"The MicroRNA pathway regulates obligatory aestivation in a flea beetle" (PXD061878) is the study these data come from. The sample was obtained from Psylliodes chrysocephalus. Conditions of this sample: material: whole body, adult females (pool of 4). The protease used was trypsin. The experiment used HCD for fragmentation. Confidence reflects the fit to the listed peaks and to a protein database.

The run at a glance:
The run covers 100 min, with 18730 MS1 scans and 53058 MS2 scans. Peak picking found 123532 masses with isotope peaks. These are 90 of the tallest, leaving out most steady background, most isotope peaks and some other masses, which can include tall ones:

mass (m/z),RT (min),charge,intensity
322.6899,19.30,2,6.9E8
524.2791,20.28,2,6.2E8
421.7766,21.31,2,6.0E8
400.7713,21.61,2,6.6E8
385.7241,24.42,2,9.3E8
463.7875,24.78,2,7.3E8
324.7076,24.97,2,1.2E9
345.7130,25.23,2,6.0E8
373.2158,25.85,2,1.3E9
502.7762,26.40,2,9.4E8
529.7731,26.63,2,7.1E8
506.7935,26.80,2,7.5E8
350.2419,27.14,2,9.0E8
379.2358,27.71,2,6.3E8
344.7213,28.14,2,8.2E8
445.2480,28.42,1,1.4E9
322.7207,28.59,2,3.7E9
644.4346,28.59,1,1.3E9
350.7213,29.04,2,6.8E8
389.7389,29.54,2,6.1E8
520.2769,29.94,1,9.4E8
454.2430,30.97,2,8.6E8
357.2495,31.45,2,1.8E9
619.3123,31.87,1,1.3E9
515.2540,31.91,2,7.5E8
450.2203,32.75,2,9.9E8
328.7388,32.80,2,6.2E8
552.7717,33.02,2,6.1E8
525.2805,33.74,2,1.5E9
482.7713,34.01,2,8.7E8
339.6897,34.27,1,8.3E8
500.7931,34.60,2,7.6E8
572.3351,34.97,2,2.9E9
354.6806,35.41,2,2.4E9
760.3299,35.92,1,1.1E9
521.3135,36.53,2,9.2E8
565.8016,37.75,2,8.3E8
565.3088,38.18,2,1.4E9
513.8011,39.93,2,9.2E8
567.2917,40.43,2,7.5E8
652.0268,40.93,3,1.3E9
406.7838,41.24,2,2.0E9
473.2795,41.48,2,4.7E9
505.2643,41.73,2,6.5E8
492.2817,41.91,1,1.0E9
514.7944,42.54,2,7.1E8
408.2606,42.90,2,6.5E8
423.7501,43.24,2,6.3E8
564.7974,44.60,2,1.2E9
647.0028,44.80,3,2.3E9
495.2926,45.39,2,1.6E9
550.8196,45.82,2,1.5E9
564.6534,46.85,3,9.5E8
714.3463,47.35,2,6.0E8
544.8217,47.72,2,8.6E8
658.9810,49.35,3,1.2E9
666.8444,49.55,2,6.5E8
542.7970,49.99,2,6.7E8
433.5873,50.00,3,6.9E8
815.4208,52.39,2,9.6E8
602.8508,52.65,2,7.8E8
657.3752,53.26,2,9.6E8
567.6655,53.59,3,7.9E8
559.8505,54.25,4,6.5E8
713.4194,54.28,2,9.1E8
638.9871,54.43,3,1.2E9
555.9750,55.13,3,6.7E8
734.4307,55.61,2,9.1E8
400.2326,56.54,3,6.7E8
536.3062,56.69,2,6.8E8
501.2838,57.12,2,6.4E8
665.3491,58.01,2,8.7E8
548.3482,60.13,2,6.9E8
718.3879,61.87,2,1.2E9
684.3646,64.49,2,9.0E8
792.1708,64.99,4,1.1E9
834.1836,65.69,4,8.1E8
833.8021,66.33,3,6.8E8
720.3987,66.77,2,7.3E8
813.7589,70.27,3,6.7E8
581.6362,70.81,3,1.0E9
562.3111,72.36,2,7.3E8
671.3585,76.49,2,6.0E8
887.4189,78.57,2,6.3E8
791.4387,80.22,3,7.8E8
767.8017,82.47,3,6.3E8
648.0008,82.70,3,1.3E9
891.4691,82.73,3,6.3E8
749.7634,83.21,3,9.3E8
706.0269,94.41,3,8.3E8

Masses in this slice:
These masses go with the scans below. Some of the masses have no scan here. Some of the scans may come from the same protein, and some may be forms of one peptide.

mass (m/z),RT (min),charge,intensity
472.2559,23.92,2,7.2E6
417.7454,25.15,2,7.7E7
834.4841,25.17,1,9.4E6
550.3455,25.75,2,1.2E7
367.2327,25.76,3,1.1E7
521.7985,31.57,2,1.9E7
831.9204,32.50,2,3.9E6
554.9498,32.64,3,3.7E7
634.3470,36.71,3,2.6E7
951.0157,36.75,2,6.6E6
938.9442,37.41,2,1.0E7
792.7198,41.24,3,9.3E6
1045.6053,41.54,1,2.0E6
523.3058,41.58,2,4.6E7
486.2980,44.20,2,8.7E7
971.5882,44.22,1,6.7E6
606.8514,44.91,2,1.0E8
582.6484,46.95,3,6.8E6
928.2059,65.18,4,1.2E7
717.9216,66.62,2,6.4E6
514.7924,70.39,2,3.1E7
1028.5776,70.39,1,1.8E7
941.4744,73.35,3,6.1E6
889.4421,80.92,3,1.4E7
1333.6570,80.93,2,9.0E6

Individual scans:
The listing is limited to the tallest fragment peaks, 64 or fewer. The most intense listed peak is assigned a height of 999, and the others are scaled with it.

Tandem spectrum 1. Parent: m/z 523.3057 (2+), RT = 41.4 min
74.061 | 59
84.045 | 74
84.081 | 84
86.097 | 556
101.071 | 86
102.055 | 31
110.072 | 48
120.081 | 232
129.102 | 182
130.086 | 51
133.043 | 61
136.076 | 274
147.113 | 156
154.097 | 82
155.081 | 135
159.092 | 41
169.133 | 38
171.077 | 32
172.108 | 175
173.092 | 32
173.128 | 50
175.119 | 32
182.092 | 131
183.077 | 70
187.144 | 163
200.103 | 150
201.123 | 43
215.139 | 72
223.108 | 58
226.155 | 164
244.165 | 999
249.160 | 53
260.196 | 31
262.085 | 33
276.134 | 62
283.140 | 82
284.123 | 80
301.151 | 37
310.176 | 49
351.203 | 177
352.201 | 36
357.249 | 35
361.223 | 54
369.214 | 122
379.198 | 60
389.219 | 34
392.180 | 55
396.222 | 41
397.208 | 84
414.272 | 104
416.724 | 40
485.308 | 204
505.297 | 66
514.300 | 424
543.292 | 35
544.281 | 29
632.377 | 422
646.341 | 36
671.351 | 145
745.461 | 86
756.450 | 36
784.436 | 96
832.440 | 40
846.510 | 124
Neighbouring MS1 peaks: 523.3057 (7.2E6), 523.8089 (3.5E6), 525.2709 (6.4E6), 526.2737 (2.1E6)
Ions assigned: 147.11 y1; 244.17 y2; 357.25 y3; 414.27 y4; 485.31 y5; 632.38 y6; 745.46 y7; 846.51 y8; 200.10 b2; 301.15 b3; 129.10 y1-18; 130.09 y1-17; 226.16 y2-18; 182.09 b2-18; 183.08 b2-17; 283.14 b3-18; 284.12 b3-17; 396.22 b4-18; 397.21 b4-17; 543.29 b5-18; 544.28 b5-17; 671.35 b7-18; 784.44 b8-18; 101.07 a1; 172.11 a2; 514.30 prec-18(2+); 155.08 int(AT-18); 173.09 int(AT); 187.14 int(TI-28); 215.14 int(TI); 276.13 int(FAG); 389.22 int(IFAG); 74.06 Imm-T; 84.05 Imm-Q-17; 84.08 Imm-K-17; 86.10 Imm-L/I; 120.08 Imm-F
Peptide: QATIFAGLPK, 0.99

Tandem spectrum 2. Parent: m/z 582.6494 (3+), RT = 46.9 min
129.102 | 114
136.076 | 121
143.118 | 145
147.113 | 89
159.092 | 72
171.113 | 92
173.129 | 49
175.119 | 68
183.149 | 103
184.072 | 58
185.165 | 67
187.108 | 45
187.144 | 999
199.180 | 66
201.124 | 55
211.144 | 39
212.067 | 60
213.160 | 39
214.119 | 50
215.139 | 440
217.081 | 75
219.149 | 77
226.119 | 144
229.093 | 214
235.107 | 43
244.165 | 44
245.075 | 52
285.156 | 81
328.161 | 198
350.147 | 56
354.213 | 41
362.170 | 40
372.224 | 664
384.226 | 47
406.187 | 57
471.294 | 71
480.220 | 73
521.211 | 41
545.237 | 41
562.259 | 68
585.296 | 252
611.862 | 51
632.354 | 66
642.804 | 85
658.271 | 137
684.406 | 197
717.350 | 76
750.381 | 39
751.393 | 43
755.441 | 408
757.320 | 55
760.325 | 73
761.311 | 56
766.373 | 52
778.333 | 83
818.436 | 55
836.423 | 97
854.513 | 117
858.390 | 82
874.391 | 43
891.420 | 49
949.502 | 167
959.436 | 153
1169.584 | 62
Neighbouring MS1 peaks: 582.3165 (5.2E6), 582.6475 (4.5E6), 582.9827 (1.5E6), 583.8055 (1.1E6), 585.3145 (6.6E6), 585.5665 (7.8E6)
Ions assigned: 147.11 y1; 372.22 y3; 471.29 y4; 684.41 y6; 755.44 y7; 854.51 y8; 229.09 b2; 328.16 b3; 562.26 b5; 778.33 b7; 891.42 b8; 129.10 y1-18; 354.21 y3-18; 212.07 b2-17; 545.24 b5-17; 760.33 b7-18; 761.31 b7-17; 874.39 b8-17; 285.16 int(AVN); 384.23 int(VAVN); 136.08 Imm-Y
Peptide: NNVYASELVAVNVPQK with an M+1 precursor, 0.99

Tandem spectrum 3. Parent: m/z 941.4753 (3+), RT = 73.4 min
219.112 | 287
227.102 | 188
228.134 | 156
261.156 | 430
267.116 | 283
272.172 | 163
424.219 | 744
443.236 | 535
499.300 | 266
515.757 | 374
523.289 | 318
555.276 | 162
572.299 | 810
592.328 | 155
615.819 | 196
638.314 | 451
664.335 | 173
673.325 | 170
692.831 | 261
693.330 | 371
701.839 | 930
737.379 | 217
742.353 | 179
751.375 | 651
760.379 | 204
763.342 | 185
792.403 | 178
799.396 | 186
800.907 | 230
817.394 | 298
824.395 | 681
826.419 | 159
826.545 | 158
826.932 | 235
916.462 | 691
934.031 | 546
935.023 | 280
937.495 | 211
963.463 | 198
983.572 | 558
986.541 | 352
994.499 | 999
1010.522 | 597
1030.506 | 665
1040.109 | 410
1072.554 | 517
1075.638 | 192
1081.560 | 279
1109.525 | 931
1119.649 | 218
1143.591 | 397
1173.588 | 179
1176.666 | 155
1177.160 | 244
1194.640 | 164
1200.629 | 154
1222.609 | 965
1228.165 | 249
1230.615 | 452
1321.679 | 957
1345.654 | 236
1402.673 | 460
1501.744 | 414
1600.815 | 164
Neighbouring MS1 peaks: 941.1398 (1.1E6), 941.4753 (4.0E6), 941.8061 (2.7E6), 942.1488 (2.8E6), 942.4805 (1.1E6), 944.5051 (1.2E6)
Ions assigned: 261.16 y2; 424.22 y3; 523.29 y4; 638.31 y5; 824.40 y6; 994.50 y8; 1109.53 y9; 1222.61 y10; 1321.68 y11; 443.24 b4; 760.38 b7; 817.39 b8; 916.46 b9; 1030.51 b10; 515.76 b10(2+); 1143.59 b11; 572.30 b11(2+); 1230.62 b12; 615.82 b12(2+); 1345.65 b13; 673.33 b13(2+); 1402.67 b14; 701.84 b14(2+); 1501.74 b15; 751.38 b15(2+); 1600.82 b16; 800.91 b16(2+); 692.83 b14-18(2+); 693.33 b14-17(2+); 228.13 int(NL)
Peptide: RGQTPYGGVNLSDGVVLDGLWDVYNK, 0.99

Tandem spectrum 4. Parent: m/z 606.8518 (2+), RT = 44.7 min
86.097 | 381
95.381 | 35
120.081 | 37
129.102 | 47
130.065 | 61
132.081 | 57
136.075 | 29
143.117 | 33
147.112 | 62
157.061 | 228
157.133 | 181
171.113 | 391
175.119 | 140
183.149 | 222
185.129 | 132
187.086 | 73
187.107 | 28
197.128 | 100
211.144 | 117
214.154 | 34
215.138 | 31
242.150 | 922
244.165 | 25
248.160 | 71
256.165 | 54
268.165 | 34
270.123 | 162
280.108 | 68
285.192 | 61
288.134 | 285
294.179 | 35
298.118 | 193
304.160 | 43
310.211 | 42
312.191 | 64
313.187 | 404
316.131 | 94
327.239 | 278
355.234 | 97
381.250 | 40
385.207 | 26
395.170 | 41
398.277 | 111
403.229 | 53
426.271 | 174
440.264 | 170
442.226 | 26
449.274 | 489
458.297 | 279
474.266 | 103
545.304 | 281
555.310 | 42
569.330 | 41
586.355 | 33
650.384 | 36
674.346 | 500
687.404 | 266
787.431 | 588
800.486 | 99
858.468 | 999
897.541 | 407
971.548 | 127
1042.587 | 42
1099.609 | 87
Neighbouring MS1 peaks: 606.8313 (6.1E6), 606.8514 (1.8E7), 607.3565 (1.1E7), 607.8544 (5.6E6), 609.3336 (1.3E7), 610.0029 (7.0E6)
Ions assigned: 175.12 y1; 304.16 y2; 403.23 y3; 474.27 y4; 545.30 y5; 674.35 y6; 787.43 y7; 858.47 y8; 971.55 y9; 1042.59 y10; 1099.61 y11; 171.11 b2; 242.15 b3; 355.23 b4; 426.27 b5; 650.38 b7-18; 143.12 a2; 214.15 a3; 327.24 a4; 398.28 a5; 157.13 int(AI-28); 185.13 int(AI); 256.17 int(AIA); 313.19 int(GAIA); 385.21 int(AIEA); 86.10 Imm-L/I
Peptide: LGAIAIEAAVER, 0.99

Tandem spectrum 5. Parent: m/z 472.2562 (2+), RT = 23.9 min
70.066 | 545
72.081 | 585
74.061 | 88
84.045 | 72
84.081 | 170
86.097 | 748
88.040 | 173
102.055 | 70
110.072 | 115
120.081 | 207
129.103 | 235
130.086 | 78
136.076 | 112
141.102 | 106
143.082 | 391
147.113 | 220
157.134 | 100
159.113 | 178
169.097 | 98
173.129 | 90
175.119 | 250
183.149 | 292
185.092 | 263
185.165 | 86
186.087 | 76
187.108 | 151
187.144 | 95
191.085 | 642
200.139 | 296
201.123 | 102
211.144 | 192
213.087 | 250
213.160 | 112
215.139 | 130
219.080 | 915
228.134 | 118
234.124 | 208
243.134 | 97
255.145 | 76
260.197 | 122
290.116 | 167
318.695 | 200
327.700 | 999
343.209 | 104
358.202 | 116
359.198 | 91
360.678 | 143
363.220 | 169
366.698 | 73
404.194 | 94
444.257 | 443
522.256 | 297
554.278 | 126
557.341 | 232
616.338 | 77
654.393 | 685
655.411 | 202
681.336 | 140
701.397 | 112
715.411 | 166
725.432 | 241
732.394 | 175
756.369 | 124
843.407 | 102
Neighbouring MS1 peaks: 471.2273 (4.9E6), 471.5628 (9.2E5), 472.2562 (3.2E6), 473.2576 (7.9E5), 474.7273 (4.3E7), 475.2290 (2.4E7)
Ions assigned: 175.12 y1; 343.21 y3; 444.26 y4; 557.34 y5; 654.39 y6; 327.70 y6(2+); 725.43 y7; 363.22 y7(2+); 219.08 b2; 290.12 b3; 255.15 y2-17; 318.70 y6-18(2+); 191.09 a2; 141.10 int(AP-28); 169.10 int(AP); 183.15 int(PL-28); 187.14 int(LT-28); 211.14 int(PL); 215.14 int(LT); 70.07 Imm-P; 74.06 Imm-T; 86.10 Imm-L/I
Peptide: SMAPLTAPR, 0.99

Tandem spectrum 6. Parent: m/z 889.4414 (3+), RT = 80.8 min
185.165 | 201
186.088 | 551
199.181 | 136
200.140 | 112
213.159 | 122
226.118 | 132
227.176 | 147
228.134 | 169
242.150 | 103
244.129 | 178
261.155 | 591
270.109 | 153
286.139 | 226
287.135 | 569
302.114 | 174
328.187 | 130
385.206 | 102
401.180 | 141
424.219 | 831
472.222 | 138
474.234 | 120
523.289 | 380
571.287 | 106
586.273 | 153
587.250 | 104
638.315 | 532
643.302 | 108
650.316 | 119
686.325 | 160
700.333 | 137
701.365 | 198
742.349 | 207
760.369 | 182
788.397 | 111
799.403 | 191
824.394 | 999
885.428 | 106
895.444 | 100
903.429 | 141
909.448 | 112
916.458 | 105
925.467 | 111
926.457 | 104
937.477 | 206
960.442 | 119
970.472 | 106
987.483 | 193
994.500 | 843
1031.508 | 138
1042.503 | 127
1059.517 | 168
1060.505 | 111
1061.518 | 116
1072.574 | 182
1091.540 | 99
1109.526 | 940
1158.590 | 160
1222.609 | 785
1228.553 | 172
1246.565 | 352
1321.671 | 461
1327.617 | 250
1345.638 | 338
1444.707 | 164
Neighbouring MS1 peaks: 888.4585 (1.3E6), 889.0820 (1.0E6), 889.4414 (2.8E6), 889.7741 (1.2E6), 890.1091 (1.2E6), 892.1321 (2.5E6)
Relative to scan 3, this peptide measures about 156.10 Da lighter. Recurring here: scan 3's y3, y4, y5, y6, y8, y9, y10 and y11. Moved by the same mass: scan 3's b4 to 287.14 (b3 here), b9 to 760.37 (b8 here), b11 to 987.48 (b10 here), b14 to 1246.57 (b13 here), b15 to 1345.64 (b14 here).
Ions assigned: 261.16 y2; 424.22 y3; 523.29 y4; 638.32 y5; 824.39 y6; 937.48 y7; 994.50 y8; 1109.53 y9; 1222.61 y10; 1321.67 y11; 186.09 b2; 287.14 b3; 760.37 b8; 987.48 b10; 1246.57 b13; 1345.64 b14; 1444.71 b15; 244.13 y2-17; 270.11 b3-17; 587.25 b6-17; 742.35 b8-18; 970.47 b10-17; 1228.55 b13-18; 1327.62 b14-18; 185.17 int(VL-28); 200.14 int(NL-28); 213.16 int(VL); 228.13 int(NL); 286.14 int(LDG); 302.11 int(WD); 328.19 int(VLD); 385.21 int(VLDG); 401.18 int(WDV); 472.22 int(DGLW); 474.23 int(PYGGV)
Peptide: GQTPYGGVNLSDGVVLDGLWDVYNK, 0.99

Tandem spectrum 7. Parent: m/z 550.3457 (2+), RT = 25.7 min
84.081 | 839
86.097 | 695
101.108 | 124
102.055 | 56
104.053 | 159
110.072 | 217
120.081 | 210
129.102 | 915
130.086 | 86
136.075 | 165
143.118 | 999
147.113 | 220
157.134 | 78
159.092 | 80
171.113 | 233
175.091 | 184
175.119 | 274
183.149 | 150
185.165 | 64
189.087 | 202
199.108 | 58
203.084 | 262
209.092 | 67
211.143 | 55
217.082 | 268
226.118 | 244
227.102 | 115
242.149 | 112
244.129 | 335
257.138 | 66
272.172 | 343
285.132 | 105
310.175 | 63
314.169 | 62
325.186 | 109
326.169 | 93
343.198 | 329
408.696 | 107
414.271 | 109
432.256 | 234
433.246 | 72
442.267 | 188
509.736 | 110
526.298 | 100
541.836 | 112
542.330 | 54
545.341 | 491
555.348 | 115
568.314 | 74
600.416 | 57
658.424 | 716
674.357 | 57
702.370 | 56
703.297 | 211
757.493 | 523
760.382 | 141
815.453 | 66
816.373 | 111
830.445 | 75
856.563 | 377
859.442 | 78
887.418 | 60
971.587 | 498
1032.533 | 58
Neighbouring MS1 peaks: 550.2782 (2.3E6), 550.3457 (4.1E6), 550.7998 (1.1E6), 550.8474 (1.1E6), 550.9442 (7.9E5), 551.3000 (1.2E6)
Ions assigned: 175.12 y1; 432.26 y4; 545.34 y5; 658.42 y6; 757.49 y7; 856.56 y8; 971.59 y9; 244.13 b2; 343.20 b3; 442.27 b4; 555.35 b5; 226.12 b2-18; 227.10 b2-17; 325.19 b3-18; 326.17 b3-17; 101.11 a1; 414.27 a4; 541.84 prec-17(2+); 143.12 int(AV-28); 171.11 int(AV); 314.17 int(DVV); 84.08 Imm-K-17; 86.10 Imm-L/I
Peptide: KDVVIISAVR, 0.99

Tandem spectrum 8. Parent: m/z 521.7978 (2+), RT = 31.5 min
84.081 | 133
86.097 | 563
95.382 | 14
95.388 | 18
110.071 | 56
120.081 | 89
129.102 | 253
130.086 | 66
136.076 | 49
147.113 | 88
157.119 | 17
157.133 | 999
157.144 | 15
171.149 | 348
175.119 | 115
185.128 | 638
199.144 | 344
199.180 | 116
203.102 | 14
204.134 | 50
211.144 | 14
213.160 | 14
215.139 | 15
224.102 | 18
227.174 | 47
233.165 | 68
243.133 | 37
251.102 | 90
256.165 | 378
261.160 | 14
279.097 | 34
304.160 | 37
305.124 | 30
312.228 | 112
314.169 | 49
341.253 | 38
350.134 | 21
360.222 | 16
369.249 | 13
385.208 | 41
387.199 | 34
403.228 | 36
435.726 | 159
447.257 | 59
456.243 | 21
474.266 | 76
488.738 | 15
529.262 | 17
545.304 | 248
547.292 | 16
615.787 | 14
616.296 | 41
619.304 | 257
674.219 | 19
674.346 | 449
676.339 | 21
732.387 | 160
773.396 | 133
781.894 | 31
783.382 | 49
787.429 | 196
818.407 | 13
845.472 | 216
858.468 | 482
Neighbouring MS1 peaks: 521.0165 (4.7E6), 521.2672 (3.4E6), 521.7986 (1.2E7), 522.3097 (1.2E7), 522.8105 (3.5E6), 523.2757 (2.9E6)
Relative to scan 4, the neutral mass is about 170.11 Da lighter. The peaks in common include scan 4's y1, y2, y3, y4, y5, y6, y7 and y8. Shifted by that mass: scan 4's b4 to 185.13 (b2 here), b5 to 256.17 (b3 here).
Ions assigned: 175.12 y1; 304.16 y2; 403.23 y3; 474.27 y4; 545.30 y5; 674.35 y6; 787.43 y7; 858.47 y8; 185.13 b2; 256.17 b3; 369.25 b4; 157.13 a2; 341.25 a4; 215.14 int(IE-28); 243.13 int(IE); 314.17 int(AIE); 385.21 int(AIEA); 86.10 Imm-L/I
Peptide: AIAIEAAVER, 0.99

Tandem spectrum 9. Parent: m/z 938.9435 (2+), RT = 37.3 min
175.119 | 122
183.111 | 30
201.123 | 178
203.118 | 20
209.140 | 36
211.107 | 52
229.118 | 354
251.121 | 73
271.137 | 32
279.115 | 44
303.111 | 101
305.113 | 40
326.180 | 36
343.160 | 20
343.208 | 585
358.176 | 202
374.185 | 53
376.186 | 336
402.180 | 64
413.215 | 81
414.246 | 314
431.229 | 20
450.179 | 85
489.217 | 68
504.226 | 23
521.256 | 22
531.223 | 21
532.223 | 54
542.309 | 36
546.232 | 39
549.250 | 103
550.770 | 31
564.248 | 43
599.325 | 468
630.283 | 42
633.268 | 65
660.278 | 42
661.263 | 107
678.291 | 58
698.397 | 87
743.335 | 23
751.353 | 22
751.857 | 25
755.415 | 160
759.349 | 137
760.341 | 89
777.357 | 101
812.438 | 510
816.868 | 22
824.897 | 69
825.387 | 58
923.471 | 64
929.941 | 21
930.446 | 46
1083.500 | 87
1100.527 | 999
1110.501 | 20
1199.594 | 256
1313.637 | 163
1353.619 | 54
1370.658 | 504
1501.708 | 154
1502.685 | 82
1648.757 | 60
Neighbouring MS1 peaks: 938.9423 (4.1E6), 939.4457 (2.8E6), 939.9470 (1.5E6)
Ions assigned: 175.12 y1; 343.21 y3; 414.25 y4; 542.31 y5; 599.33 y6; 698.40 y7; 755.42 y8; 812.44 y9; 1100.53 y11; 550.77 y11(2+); 1199.59 y12; 1313.64 y13; 1370.66 y14; 1501.71 y15; 751.35 y15(2+); 1648.76 y16; 229.12 b2; 376.19 b3; 564.25 b5; 678.29 b6; 777.36 b7; 326.18 y3-17; 923.47 y10-17; 1083.50 y11-17; 211.11 b2-18; 358.18 b3-18; 489.22 b4-18; 546.23 b5-18; 660.28 b6-18; 661.26 b6-17; 759.35 b7-18; 201.12 a2; 929.94 prec-18(2+); 251.12 int(FM-28); 271.14 int(GNV); 279.12 int(FM); 303.11 int(MGN); 402.18 int(MGNV); 450.18 int(FMGN); 751.86 y15(2+) M+1; 930.45 prec-18(2+) M+1
Peptide: EVFMGNVC[Carbamidomethyl]QGGVGQAPAR, 0.99

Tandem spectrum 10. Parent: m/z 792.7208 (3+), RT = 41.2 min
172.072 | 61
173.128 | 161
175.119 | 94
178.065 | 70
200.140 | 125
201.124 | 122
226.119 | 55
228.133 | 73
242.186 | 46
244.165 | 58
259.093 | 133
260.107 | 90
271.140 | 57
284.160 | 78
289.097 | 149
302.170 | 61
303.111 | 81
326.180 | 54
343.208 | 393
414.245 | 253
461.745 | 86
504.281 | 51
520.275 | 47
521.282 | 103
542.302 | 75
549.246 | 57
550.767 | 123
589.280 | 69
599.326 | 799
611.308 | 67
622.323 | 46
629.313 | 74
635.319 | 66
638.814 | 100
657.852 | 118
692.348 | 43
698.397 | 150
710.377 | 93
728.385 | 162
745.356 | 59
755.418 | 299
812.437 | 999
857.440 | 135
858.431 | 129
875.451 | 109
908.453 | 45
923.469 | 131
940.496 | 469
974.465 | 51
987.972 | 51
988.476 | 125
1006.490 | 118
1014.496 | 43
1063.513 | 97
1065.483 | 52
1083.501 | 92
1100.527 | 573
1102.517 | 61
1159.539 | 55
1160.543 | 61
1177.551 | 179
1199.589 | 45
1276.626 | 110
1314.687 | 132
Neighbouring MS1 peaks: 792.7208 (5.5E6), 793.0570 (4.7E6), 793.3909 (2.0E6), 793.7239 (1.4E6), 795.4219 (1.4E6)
Compared with scan 9, the neutral mass is about 499.27 Da heavier. Recurring here: scan 9's y5, y6, y7, y8, y9, y11, y11(2+) and y12. Moved by the same mass: that scan's b2 to 728.39 (b6 here), b3 to 875.45 (b7 here), b5 to 1063.51 (b9 here), b6 to 1177.55 (b10 here), b7 to 1276.63 (b11 here).
Ions assigned: 175.12 y1; 343.21 y3; 414.25 y4; 542.30 y5; 599.33 y6; 698.40 y7; 755.42 y8; 812.44 y9; 940.50 y10; 1100.53 y11; 550.77 y11(2+); 1199.59 y12; 259.09 b2; 629.31 b5; 728.39 b6; 875.45 b7; 1006.49 b8; 1063.51 b9; 1177.55 b10; 589.28 b10(2+); 1276.63 b11; 638.81 b11(2+); 326.18 y3-17; 923.47 y10-17; 1083.50 y11-17; 611.31 b5-18; 710.38 b6-18; 857.44 b7-18; 858.43 b7-17; 988.48 b8-18; 1159.54 b10-18; 172.07 int(GN); 242.19 int(IK); 260.11 int(VC[Carbamidomethyl]); 271.14 int(GNV); 289.10 int(C[Carbamidomethyl]Q); 303.11 int(MGN); 504.28 int(KEVF); 1160.54 b10-18 M+1
Peptide: EEIKEVFMGNVC[Carbamidomethyl]QGGVGQAPAR, 0.99

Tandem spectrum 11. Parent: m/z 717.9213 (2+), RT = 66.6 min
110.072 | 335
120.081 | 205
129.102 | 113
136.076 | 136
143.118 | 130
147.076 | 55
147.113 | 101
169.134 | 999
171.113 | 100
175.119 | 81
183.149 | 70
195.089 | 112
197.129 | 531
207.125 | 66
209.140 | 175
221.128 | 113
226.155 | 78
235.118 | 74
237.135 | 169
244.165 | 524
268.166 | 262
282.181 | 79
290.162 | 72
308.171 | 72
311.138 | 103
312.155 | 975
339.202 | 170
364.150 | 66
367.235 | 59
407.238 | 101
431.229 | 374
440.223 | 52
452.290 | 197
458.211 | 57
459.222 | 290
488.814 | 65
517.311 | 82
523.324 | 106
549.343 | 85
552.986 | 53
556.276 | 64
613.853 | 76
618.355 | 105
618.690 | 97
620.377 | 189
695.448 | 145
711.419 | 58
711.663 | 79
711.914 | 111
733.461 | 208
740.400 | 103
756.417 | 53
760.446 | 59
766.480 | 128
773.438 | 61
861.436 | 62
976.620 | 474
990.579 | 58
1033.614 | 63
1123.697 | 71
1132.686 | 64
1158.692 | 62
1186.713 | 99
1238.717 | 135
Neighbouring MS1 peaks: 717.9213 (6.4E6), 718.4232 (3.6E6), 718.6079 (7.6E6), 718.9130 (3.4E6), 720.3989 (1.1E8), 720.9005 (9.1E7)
Ions assigned: 147.11 y1; 244.17 y2; 695.45 y7; 766.48 y8; 976.62 y10; 488.81 y10(2+); 1123.70 y11; 1238.72 y12; 197.13 b2; 312.16 b3; 459.22 b4; 556.28 b5; 740.40 b7; 129.10 y1-18; 226.16 y2-18; 169.13 a2; 431.23 a4; 143.12 int(AV-28); 171.11 int(AV); 268.17 int(PAV); 282.18 int(PIA); 339.20 int(APAV); 452.29 int(PAVAI); 549.34 int(PIAPAV); 120.08 Imm-F
Peptide: PVDFPIAPAVAIPK, 0.99

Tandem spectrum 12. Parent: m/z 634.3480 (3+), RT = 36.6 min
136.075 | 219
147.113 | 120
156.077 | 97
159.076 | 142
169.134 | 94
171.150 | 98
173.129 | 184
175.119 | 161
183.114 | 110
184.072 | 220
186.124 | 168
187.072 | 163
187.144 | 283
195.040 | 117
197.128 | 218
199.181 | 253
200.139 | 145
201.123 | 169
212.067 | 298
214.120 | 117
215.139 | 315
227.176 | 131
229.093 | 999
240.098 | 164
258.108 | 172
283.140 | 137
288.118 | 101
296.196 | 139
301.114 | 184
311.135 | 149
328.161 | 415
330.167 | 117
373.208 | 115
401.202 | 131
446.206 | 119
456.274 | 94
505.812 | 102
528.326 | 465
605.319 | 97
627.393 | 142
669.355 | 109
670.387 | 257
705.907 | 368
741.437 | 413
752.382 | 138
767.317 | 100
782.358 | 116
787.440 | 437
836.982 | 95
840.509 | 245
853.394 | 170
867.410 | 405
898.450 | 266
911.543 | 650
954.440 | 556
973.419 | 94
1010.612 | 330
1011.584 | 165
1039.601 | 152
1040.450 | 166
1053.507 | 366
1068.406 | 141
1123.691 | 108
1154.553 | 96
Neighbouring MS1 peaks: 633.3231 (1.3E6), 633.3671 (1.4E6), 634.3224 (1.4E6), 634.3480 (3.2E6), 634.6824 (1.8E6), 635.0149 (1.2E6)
Ions assigned: 175.12 y1; 528.33 y4; 627.39 y5; 741.44 y6; 840.51 y7; 911.54 y8; 456.27 y8(2+); 1010.61 y9; 505.81 y9(2+); 1123.69 y10; 670.39 y12(2+); 705.91 y13(2+); 787.44 y14(2+); 229.09 b2; 328.16 b3; 212.07 b2-17; 311.14 b3-17; 159.08 int(AS); 169.13 int(VP-28); 186.12 int(NV-28); 197.13 int(VP); 214.12 int(NV); 288.12 int(ASE); 330.17 int(SEL); 401.20 int(ASEL); 136.08 Imm-Y
Peptide: NNVYASELVAVNVPQKR, 0.99
Further peaks fit a co-eluting peptide: GENVDFSELEK/2 at m/z 633.80, with 147.11 y1; 187.07 b2; 301.11 b3; 605.32 y5; 752.38 y6; 867.41 y7

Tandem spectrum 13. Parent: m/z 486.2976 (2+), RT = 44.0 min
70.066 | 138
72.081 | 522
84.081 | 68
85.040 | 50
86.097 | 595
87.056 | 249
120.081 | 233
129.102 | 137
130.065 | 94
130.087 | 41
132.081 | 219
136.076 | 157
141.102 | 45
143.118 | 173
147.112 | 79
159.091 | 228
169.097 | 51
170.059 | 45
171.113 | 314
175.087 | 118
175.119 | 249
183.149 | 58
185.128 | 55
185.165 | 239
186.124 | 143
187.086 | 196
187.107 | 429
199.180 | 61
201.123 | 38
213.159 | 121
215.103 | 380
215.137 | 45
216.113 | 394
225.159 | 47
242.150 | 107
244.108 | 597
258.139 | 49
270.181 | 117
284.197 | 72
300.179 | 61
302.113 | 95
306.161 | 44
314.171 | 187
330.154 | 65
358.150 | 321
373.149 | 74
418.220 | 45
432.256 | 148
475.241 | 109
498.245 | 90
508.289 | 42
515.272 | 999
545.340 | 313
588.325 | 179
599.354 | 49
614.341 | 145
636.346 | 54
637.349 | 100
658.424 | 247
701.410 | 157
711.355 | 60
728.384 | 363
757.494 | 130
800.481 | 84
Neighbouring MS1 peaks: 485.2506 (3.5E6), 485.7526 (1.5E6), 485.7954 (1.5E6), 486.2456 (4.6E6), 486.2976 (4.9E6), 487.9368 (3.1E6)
Against scan 7, this peptide measures about 128.10 Da lighter. Shared peaks include scan 7's y1, y4, y5, y6 and y7. Shifted by that mass: scan 7's b3 to 215.10 (b2 here), b4 to 314.17 (b3 here).
Ions assigned: 175.12 y1; 432.26 y4; 545.34 y5; 658.42 y6; 757.49 y7; 215.10 b2; 314.17 b3; 187.11 a2; 72.08 Imm-V; 86.10 Imm-L/I
Peptide: DVVIISAVR, 0.99

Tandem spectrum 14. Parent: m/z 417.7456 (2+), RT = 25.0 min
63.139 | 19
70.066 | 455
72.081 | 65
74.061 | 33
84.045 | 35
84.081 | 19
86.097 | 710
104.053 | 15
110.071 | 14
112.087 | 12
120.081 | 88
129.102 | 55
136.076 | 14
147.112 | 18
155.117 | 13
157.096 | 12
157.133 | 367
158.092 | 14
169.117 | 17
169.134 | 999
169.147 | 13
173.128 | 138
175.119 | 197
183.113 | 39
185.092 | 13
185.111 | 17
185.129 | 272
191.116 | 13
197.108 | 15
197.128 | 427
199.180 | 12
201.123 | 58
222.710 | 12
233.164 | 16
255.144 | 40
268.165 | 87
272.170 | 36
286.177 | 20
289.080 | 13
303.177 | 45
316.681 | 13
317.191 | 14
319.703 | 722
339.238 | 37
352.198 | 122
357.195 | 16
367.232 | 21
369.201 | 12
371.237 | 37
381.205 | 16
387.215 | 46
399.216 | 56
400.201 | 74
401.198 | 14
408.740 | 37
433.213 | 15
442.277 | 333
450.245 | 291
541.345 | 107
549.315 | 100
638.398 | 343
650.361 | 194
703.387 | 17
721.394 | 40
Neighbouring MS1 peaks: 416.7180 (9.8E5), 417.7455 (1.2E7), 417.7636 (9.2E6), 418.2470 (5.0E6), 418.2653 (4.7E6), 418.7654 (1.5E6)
Ions assigned: 175.12 y1; 303.18 y2; 450.25 y3; 549.32 y4; 650.36 y5; 721.39 y6; 185.13 b2; 286.18 b3; 158.09 y1-17; 433.21 y3-17; 316.68 y5-18(2+); 703.39 y6-18; 352.20 y6-18(2+); 268.17 b3-18; 367.23 b4-18; 157.13 a2; 408.74 prec-18(2+); 72.08 Imm-V; 74.06 Imm-T; 84.05 Imm-Q-17; 86.10 Imm-L/I; 112.09 Imm-R-17; 120.08 Imm-F
Peptide: LATVFQR, 0.99

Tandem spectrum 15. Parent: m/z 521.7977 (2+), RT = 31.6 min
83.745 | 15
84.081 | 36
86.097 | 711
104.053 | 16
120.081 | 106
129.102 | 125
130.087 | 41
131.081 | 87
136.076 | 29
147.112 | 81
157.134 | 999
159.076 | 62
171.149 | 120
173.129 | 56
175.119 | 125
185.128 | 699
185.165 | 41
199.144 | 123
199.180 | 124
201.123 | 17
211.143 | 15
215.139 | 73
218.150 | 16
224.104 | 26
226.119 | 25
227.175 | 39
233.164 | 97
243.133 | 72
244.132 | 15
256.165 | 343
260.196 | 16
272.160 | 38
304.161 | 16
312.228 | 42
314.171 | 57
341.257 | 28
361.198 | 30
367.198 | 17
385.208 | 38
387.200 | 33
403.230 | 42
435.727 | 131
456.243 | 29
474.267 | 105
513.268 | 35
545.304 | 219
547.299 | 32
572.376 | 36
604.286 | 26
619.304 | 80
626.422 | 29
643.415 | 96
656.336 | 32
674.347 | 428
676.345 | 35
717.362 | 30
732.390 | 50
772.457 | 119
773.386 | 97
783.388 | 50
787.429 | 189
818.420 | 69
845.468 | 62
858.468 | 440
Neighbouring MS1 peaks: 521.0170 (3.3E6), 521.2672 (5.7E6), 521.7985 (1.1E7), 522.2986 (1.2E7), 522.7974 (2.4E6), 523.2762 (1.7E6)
The same precursor as scan 8 and at about the same time. The peaks in common include scan 8's y1, y2, y3, y4, y5, y6, y7 and y8.
Ions assigned: 175.12 y1; 304.16 y2; 403.23 y3; 474.27 y4; 545.30 y5; 674.35 y6; 787.43 y7; 858.47 y8; 185.13 b2; 256.17 b3; 656.34 y6-18; 157.13 a2; 215.14 int(IE-28); 243.13 int(IE); 314.17 int(AIE); 385.21 int(AIEA); 86.10 Imm-L/I
Peptide: AIAIEAAVER, 0.99

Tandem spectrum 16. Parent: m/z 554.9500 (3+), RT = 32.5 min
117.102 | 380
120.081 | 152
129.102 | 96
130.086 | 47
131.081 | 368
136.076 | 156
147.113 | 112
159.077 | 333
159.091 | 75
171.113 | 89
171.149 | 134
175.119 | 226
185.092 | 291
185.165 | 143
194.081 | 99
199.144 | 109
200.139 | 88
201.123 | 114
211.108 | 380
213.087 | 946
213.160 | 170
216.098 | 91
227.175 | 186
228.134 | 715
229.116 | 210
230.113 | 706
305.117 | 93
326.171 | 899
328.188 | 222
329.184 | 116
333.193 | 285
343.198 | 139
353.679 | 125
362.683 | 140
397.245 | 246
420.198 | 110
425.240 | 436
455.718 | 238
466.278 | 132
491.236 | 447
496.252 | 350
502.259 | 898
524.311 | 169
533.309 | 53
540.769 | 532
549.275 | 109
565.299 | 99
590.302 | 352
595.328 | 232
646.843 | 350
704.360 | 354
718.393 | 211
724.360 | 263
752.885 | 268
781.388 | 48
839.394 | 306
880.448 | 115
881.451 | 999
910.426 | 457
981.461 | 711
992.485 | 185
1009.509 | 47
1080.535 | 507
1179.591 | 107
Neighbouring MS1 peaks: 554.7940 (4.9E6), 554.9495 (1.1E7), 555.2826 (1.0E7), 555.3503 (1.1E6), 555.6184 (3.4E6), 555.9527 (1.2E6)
Ions assigned: 175.12 y1; 466.28 y3; 595.33 y4; 724.36 y5; 362.68 y5(2+); 839.39 y6; 420.20 y6(2+); 910.43 y7; 455.72 y7(2+); 981.46 y8; 491.24 y8(2+); 1080.54 y9; 540.77 y9(2+); 1179.59 y10; 590.30 y10(2+); 646.84 y11(2+); 704.36 y12(2+); 752.89 y13(2+); 502.26 y13(3+); 159.08 b2; 353.68 y5-18(2+); 565.30 b6-18; 131.08 a2; 228.13 a3; 549.28 prec-17(3+); 171.11 int(VA); 171.15 int(VV-28); 185.09 int(PD-28); 185.17 int(LV-28); 199.14 int(VV); 201.12 int(DL-28); 213.09 int(PD); 213.16 int(LV); 229.12 int(DL); 326.17 int(PDL); 328.19 int(DLV); 425.24 int(PDLV); 524.31 int(PDLVV); 136.08 Imm-Y
Peptide: GTPDLVVAADEEYKR, 0.99
Further peaks fit a co-eluting peptide: VQYANSLWK/2 at m/z 554.79, with 147.11 y1; 333.19 y2; 533.31 y4; 718.39 y6; 881.45 y7; 1009.51 y8

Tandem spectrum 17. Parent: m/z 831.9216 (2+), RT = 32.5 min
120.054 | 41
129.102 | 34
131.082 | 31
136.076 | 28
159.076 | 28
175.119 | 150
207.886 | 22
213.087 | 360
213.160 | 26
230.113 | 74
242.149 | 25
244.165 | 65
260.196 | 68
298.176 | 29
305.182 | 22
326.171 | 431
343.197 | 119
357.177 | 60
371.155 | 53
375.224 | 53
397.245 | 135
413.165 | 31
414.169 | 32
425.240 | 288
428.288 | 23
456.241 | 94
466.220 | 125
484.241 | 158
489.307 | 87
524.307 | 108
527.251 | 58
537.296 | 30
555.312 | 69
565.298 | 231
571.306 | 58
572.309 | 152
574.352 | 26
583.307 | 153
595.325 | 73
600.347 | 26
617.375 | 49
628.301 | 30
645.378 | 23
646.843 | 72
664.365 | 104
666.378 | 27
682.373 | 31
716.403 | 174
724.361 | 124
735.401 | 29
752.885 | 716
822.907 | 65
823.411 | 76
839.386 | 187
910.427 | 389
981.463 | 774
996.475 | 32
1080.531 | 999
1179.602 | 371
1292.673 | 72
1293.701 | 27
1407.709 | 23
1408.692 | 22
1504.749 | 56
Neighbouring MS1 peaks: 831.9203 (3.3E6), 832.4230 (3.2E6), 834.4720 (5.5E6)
The same neutral mass as scan 16, in a different charge state and at about the same time. Recurring here: that scan's y5, y6, y7, y8, y9, y10, y11(2+) and y13(2+).
Ions assigned: 175.12 y1; 595.33 y4; 724.36 y5; 839.39 y6; 910.43 y7; 981.46 y8; 1080.53 y9; 1179.60 y10; 1292.67 y11; 646.84 y11(2+); 1407.71 y12; 1504.75 y13; 752.89 y13(2+); 159.08 b2; 371.16 b4; 484.24 b5; 583.31 b6; 682.37 b7; 565.30 b6-18; 664.37 b7-18; 735.40 b8-18; 131.08 a2; 456.24 a5; 555.31 a6; 822.91 prec-18(2+); 823.41 prec-17(2+); 213.09 int(PD); 213.16 int(LV); 242.15 int(VAA); 326.17 int(PDL); 357.18 int(VAAD); 425.24 int(PDLV); 524.31 int(PDLVV); 136.08 Imm-Y
Peptide: GTPDLVVAADEEYKR, 0.99

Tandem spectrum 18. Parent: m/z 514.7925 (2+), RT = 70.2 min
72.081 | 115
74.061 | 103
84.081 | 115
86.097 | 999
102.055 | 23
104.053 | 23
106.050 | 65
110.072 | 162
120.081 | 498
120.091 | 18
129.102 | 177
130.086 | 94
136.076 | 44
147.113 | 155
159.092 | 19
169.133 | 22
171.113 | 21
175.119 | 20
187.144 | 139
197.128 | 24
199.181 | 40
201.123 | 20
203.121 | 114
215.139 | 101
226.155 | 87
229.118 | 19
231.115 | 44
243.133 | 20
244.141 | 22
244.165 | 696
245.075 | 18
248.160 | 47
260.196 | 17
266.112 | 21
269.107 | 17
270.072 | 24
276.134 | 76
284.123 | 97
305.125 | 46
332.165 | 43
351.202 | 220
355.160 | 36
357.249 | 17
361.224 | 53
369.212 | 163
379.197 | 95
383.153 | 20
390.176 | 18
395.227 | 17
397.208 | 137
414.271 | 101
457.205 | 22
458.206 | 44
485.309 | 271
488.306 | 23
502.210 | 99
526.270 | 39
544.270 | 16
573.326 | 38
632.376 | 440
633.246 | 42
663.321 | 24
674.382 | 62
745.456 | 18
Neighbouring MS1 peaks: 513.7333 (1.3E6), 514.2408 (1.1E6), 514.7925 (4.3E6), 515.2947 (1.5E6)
Compared with scan 1, this peptide measures about 17.03 Da lighter. Shared peaks include scan 1's y1, y2, y3, y4, y5, y6 and y7. Shifted by that mass: that scan's b3 to 284.12.
Ions assigned: 147.11 y1; 244.17 y2; 357.25 y3; 414.27 y4; 485.31 y5; 632.38 y6; 745.46 y7; 284.12 b3; 397.21 b4; 129.10 y1-18; 130.09 y1-17; 226.16 y2-18; 266.11 b3-18; 379.20 b4-18; 526.27 b5-18; 369.21 a4; 171.11 int(GL); 187.14 int(TI-28); 197.13 int(TI-18); 215.14 int(TI); 276.13 int(FAG); 74.06 Imm-T; 84.08 Imm-K-17; 86.10 Imm-L/I; 120.08 Imm-F
Peptide: [Gln->pyro-Glu]-QATIFAGLPK, 0.99

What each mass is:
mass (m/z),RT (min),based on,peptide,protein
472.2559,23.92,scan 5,SMAPLTAPR,acetyl-CoA C-acetyltransferase (A0A9P0CYT3)
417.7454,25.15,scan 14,LATVFQR,acetyl-CoA C-acetyltransferase (A0A9P0CYT3)
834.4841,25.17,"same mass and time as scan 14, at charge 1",LATVFQR,acetyl-CoA C-acetyltransferase (A0A9P0CYT3)
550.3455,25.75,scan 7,KDVVIISAVR,acetyl-CoA C-acetyltransferase (A0A9P0CYT3)
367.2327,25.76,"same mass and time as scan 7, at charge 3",KDVVIISAVR,acetyl-CoA C-acetyltransferase (A0A9P0CYT3)
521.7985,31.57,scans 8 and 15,AIAIEAAVER,acetyl-CoA C-acetyltransferase (A0A9P0CYT3)
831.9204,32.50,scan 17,GTPDLVVAADEEYKR,acetyl-CoA C-acetyltransferase (A0A9P0CYT3)
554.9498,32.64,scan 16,GTPDLVVAADEEYKR,acetyl-CoA C-acetyltransferase (A0A9P0CYT3)
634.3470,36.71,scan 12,NNVYASELVAVNVPQKR,acetyl-CoA C-acetyltransferase (A0A9P0CYT3)
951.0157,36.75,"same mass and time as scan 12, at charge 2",NNVYASELVAVNVPQKR,acetyl-CoA C-acetyltransferase (A0A9P0CYT3)
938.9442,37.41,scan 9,EVFMGNVC[Carbamidomethyl]QGGVGQAPAR,acetyl-CoA C-acetyltransferase (A0A9P0CYT3)
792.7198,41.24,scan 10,EEIKEVFMGNVC[Carbamidomethyl]QGGVGQAPAR,acetyl-CoA C-acetyltransferase (A0A9P0CYT3)
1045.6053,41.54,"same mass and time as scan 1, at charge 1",QATIFAGLPK,acetyl-CoA C-acetyltransferase (A0A9P0CYT3)
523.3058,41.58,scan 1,QATIFAGLPK,acetyl-CoA C-acetyltransferase (A0A9P0CYT3)
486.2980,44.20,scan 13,DVVIISAVR,acetyl-CoA C-acetyltransferase (A0A9P0CYT3)
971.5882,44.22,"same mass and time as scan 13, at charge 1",DVVIISAVR,acetyl-CoA C-acetyltransferase (A0A9P0CYT3)
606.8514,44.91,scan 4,LGAIAIEAAVER,acetyl-CoA C-acetyltransferase (A0A9P0CYT3)
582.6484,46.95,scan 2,NNVYASELVAVNVPQK with an M+1 precursor,acetyl-CoA C-acetyltransferase (A0A9P0CYT3)
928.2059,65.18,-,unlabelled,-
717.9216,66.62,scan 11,PVDFPIAPAVAIPK,acetyl-CoA C-acetyltransferase (A0A9P0CYT3)
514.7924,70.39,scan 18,[Gln->pyro-Glu]-QATIFAGLPK,acetyl-CoA C-acetyltransferase (A0A9P0CYT3)
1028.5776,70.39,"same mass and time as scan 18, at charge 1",[Gln->pyro-Glu]-QATIFAGLPK,acetyl-CoA C-acetyltransferase (A0A9P0CYT3)
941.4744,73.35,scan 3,RGQTPYGGVNLSDGVVLDGLWDVYNK,acetyl-CoA C-acetyltransferase (A0A9P0CYT3)
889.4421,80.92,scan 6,GQTPYGGVNLSDGVVLDGLWDVYNK,acetyl-CoA C-acetyltransferase (A0A9P0CYT3)
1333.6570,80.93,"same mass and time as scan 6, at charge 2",GQTPYGGVNLSDGVVLDGLWDVYNK,acetyl-CoA C-acetyltransferase (A0A9P0CYT3)

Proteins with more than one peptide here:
- Scans 1, 2, 3, 4, 5, 6, 7, 8, 9, 10, 11, 12, 13, 14, 15, 16, 17 and 18: 15 peptides of acetyl-CoA C-acetyltransferase (PSYICH_LOCUS9328, A0A9P0CYT3). These scans cover residues 22-31, 40-60, 66-97, 147-172, 210-241, 250-256 and 305-318 of its 410 residues.